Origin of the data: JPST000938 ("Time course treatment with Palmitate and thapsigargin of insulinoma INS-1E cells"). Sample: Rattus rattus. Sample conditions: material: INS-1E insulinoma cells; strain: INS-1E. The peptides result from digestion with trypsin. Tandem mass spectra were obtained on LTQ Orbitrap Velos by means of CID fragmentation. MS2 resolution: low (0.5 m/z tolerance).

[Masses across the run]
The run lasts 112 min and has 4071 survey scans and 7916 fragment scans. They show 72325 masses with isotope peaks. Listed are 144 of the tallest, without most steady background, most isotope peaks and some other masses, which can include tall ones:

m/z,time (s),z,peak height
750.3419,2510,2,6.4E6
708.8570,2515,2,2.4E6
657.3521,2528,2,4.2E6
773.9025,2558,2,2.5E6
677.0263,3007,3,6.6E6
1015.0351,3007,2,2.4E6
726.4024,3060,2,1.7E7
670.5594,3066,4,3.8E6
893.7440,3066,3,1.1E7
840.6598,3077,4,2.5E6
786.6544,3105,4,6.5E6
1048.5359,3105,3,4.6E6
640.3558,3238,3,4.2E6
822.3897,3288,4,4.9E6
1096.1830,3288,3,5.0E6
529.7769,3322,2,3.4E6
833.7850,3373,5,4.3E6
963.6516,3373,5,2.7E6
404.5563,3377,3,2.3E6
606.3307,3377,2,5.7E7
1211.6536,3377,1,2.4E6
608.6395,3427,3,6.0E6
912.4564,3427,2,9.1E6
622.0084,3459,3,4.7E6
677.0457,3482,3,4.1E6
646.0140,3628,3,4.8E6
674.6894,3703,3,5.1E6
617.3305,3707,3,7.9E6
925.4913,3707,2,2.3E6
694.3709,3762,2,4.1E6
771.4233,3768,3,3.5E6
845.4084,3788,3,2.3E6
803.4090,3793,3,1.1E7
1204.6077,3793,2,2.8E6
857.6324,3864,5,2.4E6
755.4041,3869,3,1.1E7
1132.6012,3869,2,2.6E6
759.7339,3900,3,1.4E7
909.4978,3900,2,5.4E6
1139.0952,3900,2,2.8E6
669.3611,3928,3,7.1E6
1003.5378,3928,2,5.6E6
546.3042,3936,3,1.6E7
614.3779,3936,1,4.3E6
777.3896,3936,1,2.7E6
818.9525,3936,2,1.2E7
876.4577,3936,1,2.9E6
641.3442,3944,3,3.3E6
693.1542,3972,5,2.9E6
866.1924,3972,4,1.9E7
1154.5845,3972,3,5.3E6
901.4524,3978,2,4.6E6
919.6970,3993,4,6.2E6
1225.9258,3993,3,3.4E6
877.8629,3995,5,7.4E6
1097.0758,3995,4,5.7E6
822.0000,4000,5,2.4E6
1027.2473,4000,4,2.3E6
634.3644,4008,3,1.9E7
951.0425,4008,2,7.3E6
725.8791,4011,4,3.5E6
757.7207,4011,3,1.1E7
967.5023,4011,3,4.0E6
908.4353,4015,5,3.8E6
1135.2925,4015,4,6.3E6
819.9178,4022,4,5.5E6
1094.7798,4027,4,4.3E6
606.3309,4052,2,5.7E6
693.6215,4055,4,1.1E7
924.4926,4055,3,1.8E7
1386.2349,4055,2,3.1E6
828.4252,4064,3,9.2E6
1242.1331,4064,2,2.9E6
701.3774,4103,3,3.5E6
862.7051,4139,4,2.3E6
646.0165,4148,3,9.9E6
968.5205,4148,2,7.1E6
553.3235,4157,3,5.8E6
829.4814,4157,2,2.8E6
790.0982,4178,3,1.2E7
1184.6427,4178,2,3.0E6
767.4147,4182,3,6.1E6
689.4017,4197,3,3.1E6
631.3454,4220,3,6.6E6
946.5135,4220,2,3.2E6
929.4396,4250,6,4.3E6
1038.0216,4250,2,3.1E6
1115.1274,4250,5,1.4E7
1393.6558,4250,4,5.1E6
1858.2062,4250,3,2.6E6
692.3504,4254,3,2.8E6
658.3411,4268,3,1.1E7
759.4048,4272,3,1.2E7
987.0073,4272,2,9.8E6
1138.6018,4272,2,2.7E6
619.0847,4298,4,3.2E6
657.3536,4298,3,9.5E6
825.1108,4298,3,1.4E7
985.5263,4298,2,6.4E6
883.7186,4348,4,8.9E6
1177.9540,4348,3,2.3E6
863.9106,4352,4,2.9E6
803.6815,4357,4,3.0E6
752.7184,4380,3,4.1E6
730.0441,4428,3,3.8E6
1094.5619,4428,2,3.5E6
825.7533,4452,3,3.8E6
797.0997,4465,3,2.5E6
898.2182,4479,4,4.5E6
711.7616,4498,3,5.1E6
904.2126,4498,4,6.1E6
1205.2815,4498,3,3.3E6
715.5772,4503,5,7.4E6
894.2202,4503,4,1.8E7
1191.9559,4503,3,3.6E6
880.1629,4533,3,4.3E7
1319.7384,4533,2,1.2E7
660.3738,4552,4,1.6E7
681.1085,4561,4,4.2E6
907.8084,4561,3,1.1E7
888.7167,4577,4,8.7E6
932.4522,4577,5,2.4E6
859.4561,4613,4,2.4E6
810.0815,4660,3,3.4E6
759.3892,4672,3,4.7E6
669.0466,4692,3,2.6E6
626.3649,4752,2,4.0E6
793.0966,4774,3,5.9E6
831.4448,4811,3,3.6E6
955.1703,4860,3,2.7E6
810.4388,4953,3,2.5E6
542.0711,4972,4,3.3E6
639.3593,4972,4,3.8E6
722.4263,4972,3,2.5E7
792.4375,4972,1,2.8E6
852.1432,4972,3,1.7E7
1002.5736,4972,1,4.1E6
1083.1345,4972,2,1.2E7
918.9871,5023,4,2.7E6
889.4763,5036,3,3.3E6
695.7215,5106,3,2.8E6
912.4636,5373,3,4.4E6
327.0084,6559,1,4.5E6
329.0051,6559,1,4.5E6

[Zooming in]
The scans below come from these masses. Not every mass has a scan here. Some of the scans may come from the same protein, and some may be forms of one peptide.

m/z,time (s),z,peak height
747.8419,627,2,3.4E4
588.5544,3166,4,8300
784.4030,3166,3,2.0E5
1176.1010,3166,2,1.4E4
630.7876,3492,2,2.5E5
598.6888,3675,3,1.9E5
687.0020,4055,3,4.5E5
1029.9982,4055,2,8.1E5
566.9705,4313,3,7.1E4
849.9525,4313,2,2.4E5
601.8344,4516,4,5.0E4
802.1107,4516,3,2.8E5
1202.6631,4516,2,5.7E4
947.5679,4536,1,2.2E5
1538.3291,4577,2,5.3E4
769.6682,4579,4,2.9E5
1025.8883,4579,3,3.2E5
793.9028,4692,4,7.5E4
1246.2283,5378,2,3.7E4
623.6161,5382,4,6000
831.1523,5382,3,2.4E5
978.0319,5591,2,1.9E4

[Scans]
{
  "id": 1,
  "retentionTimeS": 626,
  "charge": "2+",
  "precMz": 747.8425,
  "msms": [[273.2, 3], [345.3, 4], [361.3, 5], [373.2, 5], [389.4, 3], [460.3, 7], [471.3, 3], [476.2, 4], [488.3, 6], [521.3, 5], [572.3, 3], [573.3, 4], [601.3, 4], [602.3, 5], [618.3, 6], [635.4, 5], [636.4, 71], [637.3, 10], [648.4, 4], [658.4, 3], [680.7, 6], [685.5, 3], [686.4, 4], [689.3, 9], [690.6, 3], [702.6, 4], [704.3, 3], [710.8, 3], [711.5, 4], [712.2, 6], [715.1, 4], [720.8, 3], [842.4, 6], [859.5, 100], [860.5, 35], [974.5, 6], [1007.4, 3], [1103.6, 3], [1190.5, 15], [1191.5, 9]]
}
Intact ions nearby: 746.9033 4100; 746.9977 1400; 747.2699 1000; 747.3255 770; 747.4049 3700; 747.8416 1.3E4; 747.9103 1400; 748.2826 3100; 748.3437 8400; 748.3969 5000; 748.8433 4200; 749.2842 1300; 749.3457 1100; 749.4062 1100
Peptide: (+304.21)-SEDPNC(+57.02)PSER 0.99
From: Anoctamin (Ano6, A0A8I6AA94, Rattus norvegicus)
Identified fragments: y3-H2O+ 373.2, y4-NH3+ 471.3, y4+ 488.3, b2+ 521.3, b3-H2O+ 618.3, b3+ 636.4, b3+ 13C 637.3, y5+ 648.4, y7-NH3+ 842.4, y7+ 859.5, y7+ 13C 860.5, y8+ 974.5, b6+ 1007.4, y9+ 1103.6

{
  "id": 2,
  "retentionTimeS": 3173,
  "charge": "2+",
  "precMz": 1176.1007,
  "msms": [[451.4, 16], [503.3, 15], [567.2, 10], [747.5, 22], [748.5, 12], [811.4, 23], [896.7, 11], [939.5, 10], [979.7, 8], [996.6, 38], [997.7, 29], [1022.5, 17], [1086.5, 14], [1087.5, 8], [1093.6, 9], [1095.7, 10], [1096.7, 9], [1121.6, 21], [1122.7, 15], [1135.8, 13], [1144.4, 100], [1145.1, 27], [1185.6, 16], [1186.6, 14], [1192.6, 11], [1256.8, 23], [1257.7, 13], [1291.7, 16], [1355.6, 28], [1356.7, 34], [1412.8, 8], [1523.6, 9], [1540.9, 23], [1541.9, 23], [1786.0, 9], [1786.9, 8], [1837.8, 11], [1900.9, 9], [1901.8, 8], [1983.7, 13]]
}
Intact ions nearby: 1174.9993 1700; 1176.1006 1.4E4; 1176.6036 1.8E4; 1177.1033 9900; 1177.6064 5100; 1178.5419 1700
Peptide: (+304.21)-M(+15.99)DENEFVAVTSTNAAK(+304.21) 0.99
From: Dihydropyrimidinase-related protein 4 (Dpysl4, Q62951, Rattus norvegicus)
Identified fragments: y1+ 451.4, b2+ 567.2, b5+ 939.5, y7+ 996.6, y7+ 13C 997.7, b6+ 1086.5, b6+ 13C 1087.5, y8+ 1095.7, b7+ 1185.6, b7+ 13C 1186.6, b9+ 1355.6, y11+ 1412.8, y12+ 1541.9, b15+ 1900.9, b15+ 13C 1901.8

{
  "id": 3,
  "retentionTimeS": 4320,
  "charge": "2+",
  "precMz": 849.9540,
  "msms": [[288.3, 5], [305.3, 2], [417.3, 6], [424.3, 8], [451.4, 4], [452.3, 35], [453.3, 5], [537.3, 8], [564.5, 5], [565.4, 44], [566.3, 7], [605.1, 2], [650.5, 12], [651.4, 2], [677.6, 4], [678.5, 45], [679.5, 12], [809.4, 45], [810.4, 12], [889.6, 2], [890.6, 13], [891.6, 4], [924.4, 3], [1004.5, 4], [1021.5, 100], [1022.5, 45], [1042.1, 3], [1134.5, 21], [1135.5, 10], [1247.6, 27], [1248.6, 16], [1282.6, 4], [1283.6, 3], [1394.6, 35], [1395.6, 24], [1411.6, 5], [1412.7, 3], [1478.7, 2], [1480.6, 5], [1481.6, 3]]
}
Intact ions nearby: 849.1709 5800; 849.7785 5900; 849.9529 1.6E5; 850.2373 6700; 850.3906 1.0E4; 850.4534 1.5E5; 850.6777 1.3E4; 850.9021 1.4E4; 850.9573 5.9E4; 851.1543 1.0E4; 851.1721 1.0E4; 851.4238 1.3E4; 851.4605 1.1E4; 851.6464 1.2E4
Peptide: (+304.21)-FLIPDYNDEIR 0.99
From: KH domain-containing, RNA-binding, signal transduction-associated protein 3 (Khdrbs3, Q9JLP1, Rattus norvegicus)
Identified fragments: y2+ 288.3, y3+ 417.3, a1+ 424.3, b1+ 452.3, b1+ 13C 453.3, a2+ 537.3, b2+ 565.4, b2+ 13C 566.3, a3+ 650.5, b3+ 678.5, b3+ 13C 679.5, y6+ 809.4, y6+ 13C 810.4, b5+ 890.6, b5+ 13C 891.6, y7+ 924.4, y8-NH3+ 1004.5, y8+ 1021.5, y8+ 13C 1022.5, y9+ 1134.5, y9+ 13C 1135.5, y10+ 1247.6, y10+ 13C 1248.6, b8+ 1282.6, b8+ 13C 1283.6, b9-NH3+ 1394.6, b9-NH3+ 13C 1395.6, b9+ 1411.6, b9+ 13C 1412.7

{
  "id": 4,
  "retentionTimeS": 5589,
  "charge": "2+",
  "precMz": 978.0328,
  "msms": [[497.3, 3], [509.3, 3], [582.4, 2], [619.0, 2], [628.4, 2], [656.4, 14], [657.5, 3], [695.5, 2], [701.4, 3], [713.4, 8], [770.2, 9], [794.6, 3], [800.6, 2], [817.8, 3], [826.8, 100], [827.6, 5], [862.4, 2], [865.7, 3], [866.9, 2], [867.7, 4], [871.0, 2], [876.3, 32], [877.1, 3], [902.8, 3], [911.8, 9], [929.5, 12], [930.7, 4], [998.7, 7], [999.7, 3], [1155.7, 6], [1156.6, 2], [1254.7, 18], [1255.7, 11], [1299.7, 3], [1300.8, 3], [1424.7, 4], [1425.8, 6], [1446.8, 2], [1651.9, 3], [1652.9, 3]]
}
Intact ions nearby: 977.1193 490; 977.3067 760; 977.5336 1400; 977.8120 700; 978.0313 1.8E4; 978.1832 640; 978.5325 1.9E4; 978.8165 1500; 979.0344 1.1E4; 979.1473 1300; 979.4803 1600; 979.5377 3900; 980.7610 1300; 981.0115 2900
Peptide: (+304.21)-GFFGPFPTVGLNLVAD 0.99
From: Regulated endocrine-specific protein 18 (Resp18, P47940, Rattus norvegicus)
Identified fragments: b2+ 509.3, a3+ 628.4, b3+ 656.4, b3+ 13C 657.5, y7+ 701.4, b4+ 713.4, a6+ 929.5, y10+ 998.7, y10+ 13C 999.7, b8+ 1155.7, b8+ 13C 1156.6, b9+ 1254.7, b9+ 13C 1255.7, y13+ 1299.7, y13+ 13C 1300.8, b11+ 1424.7, y14+ 1446.8, b13+ 1651.9, b13+ 13C 1652.9

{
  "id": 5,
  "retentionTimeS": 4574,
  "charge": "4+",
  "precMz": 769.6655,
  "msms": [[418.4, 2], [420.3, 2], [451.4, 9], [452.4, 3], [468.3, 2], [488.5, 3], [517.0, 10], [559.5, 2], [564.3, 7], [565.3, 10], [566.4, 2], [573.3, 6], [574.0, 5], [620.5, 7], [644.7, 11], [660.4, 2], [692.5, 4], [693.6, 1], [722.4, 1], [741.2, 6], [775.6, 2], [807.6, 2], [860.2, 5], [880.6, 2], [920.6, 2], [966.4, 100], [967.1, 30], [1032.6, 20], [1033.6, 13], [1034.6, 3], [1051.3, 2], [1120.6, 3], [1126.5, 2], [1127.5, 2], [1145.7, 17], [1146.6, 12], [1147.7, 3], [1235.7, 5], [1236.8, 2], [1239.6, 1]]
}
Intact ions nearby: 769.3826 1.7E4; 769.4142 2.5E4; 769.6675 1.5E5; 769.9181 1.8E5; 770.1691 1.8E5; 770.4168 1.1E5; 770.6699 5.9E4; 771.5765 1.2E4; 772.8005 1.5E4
Peptide: (+304.21)-LM(+15.99)PLEAGIPDPPNM(+15.99)SEELIQLK(+304.21) 0.90
From: B-TFIID TATA-box binding protein associated factor 1 (Btaf1, F1LW16, Rattus norvegicus)
Identified fragments: y1+ 451.4, y1+ 13C 452.4, b7++ 517.0, y2+ 564.3, b2+ 565.3, b2+ 13C 566.4, y3+ 692.5, y3+ 13C 693.6, y12++ 860.2, y14++ 966.4, b7+ 1032.6, b7+ 13C 1033.6, b8+ 1145.7, b8+ 13C 1146.6

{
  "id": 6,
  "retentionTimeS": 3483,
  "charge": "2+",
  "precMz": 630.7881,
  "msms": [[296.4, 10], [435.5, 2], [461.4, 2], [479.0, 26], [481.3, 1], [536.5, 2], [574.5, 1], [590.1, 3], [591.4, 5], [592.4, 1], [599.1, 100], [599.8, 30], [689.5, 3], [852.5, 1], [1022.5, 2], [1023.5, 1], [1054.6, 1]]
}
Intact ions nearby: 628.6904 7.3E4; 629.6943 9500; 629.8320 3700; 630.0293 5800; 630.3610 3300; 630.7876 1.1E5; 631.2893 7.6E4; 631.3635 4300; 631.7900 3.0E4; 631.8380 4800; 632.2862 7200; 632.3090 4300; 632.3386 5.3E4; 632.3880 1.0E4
Peptide: (+42.01)-M(+15.99)DSYDLFRR 0.95
From: Probable ATP-dependent RNA helicase DDX52 (Ddx52, Q99PT0, Rattus norvegicus)
Identified fragments: y4++ 296.4, y3-NH3+ 461.4, y7++ 479.0, y4+ 591.4, y4+ 13C 592.4, y5-NH3+ 689.5

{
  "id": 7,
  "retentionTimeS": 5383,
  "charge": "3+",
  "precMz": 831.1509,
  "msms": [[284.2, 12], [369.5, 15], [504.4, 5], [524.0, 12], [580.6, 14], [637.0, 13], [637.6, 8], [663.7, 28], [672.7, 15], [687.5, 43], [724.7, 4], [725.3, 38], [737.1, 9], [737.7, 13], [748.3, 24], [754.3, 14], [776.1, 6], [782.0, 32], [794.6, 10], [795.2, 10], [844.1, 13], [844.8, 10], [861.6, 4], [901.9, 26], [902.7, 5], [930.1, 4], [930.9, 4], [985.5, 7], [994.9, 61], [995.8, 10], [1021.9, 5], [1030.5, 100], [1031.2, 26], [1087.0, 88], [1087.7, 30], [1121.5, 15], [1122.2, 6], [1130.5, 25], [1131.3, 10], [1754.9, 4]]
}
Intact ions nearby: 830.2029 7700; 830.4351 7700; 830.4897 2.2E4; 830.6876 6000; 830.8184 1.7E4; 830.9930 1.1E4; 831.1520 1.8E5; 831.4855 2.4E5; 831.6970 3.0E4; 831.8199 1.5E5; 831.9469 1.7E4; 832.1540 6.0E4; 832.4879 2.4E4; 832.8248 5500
Peptide: (+304.21)-K(+304.21)PLVIIAEDVDGEALSTL 0.99
From: 60 kDa heat shock protein, mitochondrial (Hspd1, P63039, Rattus norvegicus)
Identified fragments: b1++ 369.5, y5+ 504.4, b4++ 524.0, b5++ 580.6, b6++ 637.0, b7++ 672.7, b8++ 737.1, b1+ 737.7, b9++ 794.6, b10++ 844.1, b11++ 901.9, b12++ 930.1, b13-H2O++ 985.5, b13++ 994.9, b14++ 1030.5, b15++ 1087.0, b16++ or y11-H2O+ 1130.5, y17+ 1754.9

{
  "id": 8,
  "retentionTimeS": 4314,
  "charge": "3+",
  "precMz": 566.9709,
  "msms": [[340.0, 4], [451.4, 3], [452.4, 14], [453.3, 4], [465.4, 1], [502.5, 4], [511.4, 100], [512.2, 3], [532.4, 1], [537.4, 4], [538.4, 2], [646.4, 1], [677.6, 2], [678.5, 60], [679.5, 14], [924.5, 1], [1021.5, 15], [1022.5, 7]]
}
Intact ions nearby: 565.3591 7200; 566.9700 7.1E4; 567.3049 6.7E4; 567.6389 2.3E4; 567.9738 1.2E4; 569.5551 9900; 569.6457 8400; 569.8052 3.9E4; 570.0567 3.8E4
Same neutral mass as scan 3, in a different charge state and at about the same time. Shared peaks include that scan's b1+, b3+, y7+ and y8+.
Peptide: (+304.21)-FLIPDYNDEIR 0.99
From: KH domain-containing, RNA-binding, signal transduction-associated protein 3 (Khdrbs3, Q9JLP1, Rattus norvegicus)
Identified fragments: b3++ 340.0, b1+ 452.4, b1+ 13C 453.3, y8-H2O++ 502.5, y8++ 511.4, y4+ 532.4, a2+ 537.4, y5+ 646.4, b3+ 678.5, b3+ 13C 679.5, y7+ 924.5, y8+ 1021.5, y8+ 13C 1022.5

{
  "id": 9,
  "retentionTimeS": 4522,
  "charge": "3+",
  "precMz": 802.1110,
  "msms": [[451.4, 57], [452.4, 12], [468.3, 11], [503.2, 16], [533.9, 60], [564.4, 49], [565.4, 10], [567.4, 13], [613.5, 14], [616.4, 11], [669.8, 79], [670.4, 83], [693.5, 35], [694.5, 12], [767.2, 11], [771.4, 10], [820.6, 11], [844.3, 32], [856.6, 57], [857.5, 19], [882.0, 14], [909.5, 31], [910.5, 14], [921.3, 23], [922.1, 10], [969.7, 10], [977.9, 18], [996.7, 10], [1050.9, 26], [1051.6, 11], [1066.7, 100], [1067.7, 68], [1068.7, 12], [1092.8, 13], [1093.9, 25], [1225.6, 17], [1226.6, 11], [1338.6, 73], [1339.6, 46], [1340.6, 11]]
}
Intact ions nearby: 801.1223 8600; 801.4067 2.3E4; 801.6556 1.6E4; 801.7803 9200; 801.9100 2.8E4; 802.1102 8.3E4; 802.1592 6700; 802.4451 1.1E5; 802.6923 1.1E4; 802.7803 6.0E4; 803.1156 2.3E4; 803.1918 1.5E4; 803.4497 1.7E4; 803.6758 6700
Peptide: (+304.21)-YVDGGISDNLPLYELK(+304.21) 0.99
From: Patatin-like phospholipase domain-containing protein 2 (Pnpla2, P0C548, Rattus norvegicus)
Identified fragments: y1+ 451.4, y1+ 13C 452.4, b1+ 468.3, y6++ 533.9, y2+ 564.4, y2+ 13C 565.4, b2+ 567.4, b9++ 613.5, b10++ 669.8, y3+ 693.5, y3+ 13C 694.5, y4+ or b13++ 856.6, b6+ 909.5, b6+ 13C 910.5, b14++ 921.3, y5+ 969.7, b15++ 977.9, b7+ 996.7, y6+ 1066.7, y6+ 13C 1067.7, b9+ 1225.6, b9+ 13C 1226.6, b10+ 1338.6, b10+ 13C 1339.6

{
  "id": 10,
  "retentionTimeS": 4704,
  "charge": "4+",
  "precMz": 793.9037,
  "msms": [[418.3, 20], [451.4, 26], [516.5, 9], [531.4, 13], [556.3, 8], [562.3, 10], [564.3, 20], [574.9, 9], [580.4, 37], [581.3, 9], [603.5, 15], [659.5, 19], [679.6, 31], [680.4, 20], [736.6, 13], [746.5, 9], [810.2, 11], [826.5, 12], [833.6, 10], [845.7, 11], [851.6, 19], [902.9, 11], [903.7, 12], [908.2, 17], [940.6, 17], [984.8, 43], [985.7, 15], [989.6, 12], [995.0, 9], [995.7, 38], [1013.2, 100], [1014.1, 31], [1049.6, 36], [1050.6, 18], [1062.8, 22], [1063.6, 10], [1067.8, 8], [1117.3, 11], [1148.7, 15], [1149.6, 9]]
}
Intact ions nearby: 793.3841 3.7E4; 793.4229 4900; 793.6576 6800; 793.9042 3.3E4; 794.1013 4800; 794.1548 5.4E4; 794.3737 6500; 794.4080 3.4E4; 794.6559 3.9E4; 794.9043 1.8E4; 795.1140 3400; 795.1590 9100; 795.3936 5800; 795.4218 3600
Peptide: (+304.21)-ILQSSSEVGYDAM(+15.99)LGDFVNM(+15.99)VEK(+304.21) 0.99
From: 60 kDa heat shock protein, mitochondrial (Hspd1, P63039, Rattus norvegicus)
Identified fragments: b1+ 418.3, y1+ 451.4, b2+ 531.4, y2-H2O+ 562.3, y2+ 580.4, y2+ 13C 581.3, b3+ 659.5, y3+ 679.6, y10++ 736.6, b4+ 746.5, y11++ 810.2, y4+ 826.5, b5+ 833.6, y12++ 845.7, b13++ 851.6, y13++ 902.9, b14++ 908.2, y5+ 940.6, y14++ 984.8, y15++ 1013.2, b7+ 1049.6, b7+ 13C 1050.6, y16++ 1062.8, b17++ 1067.8, b18++ 1117.3, b8+ 1148.7, b8+ 13C 1149.6

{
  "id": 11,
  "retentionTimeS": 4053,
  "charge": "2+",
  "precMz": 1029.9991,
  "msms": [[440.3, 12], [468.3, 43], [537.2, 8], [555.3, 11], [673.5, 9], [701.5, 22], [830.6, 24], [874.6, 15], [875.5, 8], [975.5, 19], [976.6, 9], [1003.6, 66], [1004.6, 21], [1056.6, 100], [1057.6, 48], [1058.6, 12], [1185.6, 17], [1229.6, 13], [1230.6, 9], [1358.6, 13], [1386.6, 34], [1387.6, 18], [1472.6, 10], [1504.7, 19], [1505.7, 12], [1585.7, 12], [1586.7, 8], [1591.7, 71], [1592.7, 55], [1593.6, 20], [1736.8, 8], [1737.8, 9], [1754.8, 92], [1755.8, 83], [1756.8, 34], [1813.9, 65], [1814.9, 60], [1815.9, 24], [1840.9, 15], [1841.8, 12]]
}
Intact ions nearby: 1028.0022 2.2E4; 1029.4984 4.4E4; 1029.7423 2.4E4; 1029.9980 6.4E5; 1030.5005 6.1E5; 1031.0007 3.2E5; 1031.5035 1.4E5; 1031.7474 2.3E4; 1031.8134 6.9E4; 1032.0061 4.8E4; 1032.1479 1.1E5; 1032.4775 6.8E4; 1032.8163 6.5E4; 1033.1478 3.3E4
Peptide: (+304.21)-YSTW(+31.99)EPEENILDAR 0.90
From: Chromobox 8 (Cbx8, A6HL67, Rattus norvegicus)
Identified fragments: a1+ 440.3, b1+ 468.3, b2-H2O+ 537.2, b2+ 555.3, y6+ 701.5, y7+ 830.6, b4+ 874.6, b4+ 13C 875.5, a5+ 975.5, b5+ 1003.6, b5+ 13C 1004.6, y9+ 1056.6, y9+ 13C 1057.6, y10+ 1185.6, b7+ 1229.6, b7+ 13C 1230.6, b8+ 1358.6, b9+ 1472.6, y12+ 1504.7, y12+ 13C 1505.7, b10+ 1585.7, b10+ 13C 1586.7, y13+ 1591.7, y13+ 13C 1592.7, b12+ 1813.9, b12+ 13C 1814.9

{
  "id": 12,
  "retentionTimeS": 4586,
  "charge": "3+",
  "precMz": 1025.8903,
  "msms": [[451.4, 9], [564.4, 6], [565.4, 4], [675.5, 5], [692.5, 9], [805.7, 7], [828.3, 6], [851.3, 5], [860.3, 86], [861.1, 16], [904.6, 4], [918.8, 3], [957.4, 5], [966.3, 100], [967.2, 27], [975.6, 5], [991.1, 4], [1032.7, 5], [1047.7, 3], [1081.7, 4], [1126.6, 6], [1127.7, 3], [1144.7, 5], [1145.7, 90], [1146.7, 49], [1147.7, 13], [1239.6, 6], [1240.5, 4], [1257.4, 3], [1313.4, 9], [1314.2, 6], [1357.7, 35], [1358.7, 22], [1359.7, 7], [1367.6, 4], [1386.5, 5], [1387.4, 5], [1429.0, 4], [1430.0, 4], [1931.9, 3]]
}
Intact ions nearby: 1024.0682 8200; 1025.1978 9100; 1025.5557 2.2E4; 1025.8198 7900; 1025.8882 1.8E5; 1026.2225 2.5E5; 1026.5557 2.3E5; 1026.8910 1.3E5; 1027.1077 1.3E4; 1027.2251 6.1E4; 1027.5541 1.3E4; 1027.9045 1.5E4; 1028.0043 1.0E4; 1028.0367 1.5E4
The same neutral mass as scan 5, at another charge and at about the same time. The peaks in common include scan 5's b2+, b7+, b8+, y1+, y2+, y3+, y12++ and y14++.
Peptide: (+304.21)-LM(+15.99)PLEAGIPDPPNM(+15.99)SEELIQLK(+304.21) 0.99
From: B-TFIID TATA-box binding protein associated factor 1 (Btaf1, F1LW16, Rattus norvegicus)
Identified fragments: y1+ 451.4, y2+ 564.4, b2+ 565.4, y3-NH3+ 675.5, y3+ 692.5, y4+ 805.7, y12-H2O++ 851.3, y12++ 860.3, b5+ 904.6, y5+ 918.8, y14++ 966.3, b6+ 975.6, b7+ 1032.7, y6+ 1047.7, b8+ 1145.7, b8+ 13C 1146.7, b21++ 1313.4, b10+ 1357.7, b10+ 13C 1358.7

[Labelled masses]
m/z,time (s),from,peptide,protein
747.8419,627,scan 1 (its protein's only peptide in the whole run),(+304.21)-SEDPNC(+57.02)PSER,Ano6 (rests on one peptide)
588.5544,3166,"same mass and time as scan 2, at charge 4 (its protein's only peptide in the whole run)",(+304.21)-M(+15.99)DENEFVAVTSTNAAK(+304.21),Dpysl4 (rests on one peptide)
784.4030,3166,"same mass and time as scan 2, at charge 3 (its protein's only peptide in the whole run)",(+304.21)-M(+15.99)DENEFVAVTSTNAAK(+304.21),Dpysl4 (rests on one peptide)
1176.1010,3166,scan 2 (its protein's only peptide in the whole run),(+304.21)-M(+15.99)DENEFVAVTSTNAAK(+304.21),Dpysl4 (rests on one peptide)
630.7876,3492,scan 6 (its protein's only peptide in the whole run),(+42.01)-M(+15.99)DSYDLFRR,Ddx52 (rests on one peptide)
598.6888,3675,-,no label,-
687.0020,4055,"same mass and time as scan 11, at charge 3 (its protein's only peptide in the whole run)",(+304.21)-YSTW(+31.99)EPEENILDAR,Cbx8 (rests on one peptide)
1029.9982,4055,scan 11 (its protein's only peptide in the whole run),(+304.21)-YSTW(+31.99)EPEENILDAR,Cbx8 (rests on one peptide)
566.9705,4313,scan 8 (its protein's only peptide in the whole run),(+304.21)-FLIPDYNDEIR,Khdrbs3 (rests on one peptide)
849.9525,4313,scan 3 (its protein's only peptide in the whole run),(+304.21)-FLIPDYNDEIR,Khdrbs3 (rests on one peptide)
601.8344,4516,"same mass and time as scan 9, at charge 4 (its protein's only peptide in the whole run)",(+304.21)-YVDGGISDNLPLYELK(+304.21),Pnpla2 (rests on one peptide)
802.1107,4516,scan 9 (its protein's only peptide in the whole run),(+304.21)-YVDGGISDNLPLYELK(+304.21),Pnpla2 (rests on one peptide)
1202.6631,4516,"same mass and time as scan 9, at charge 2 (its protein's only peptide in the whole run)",(+304.21)-YVDGGISDNLPLYELK(+304.21),Pnpla2 (rests on one peptide)
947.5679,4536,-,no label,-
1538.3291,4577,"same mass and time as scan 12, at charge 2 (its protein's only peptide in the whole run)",(+304.21)-LM(+15.99)PLEAGIPDPPNM(+15.99)SEELIQLK(+304.21),Btaf1 (rests on one peptide)
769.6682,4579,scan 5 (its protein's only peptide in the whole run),(+304.21)-LM(+15.99)PLEAGIPDPPNM(+15.99)SEELIQLK(+304.21),Btaf1 (rests on one peptide)
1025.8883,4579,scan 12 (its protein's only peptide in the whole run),(+304.21)-LM(+15.99)PLEAGIPDPPNM(+15.99)SEELIQLK(+304.21),Btaf1 (rests on one peptide)
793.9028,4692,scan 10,(+304.21)-ILQSSSEVGYDAM(+15.99)LGDFVNM(+15.99)VEK(+304.21),Hspd1
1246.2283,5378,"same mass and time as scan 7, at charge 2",(+304.21)-K(+304.21)PLVIIAEDVDGEALSTL,Hspd1
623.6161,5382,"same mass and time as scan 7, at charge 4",(+304.21)-K(+304.21)PLVIIAEDVDGEALSTL,Hspd1
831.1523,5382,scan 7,(+304.21)-K(+304.21)PLVIIAEDVDGEALSTL,Hspd1
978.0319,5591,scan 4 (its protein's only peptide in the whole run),(+304.21)-GFFGPFPTVGLNLVAD,Resp18 (rests on one peptide)

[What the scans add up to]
- Scans 7 and 10: 2 peptides of 60 kDa heat shock protein, mitochondrial (Hspd1, P63039, Rattus norvegicus). These scans cover residues 269-286 and 494-516 of its 573 residues.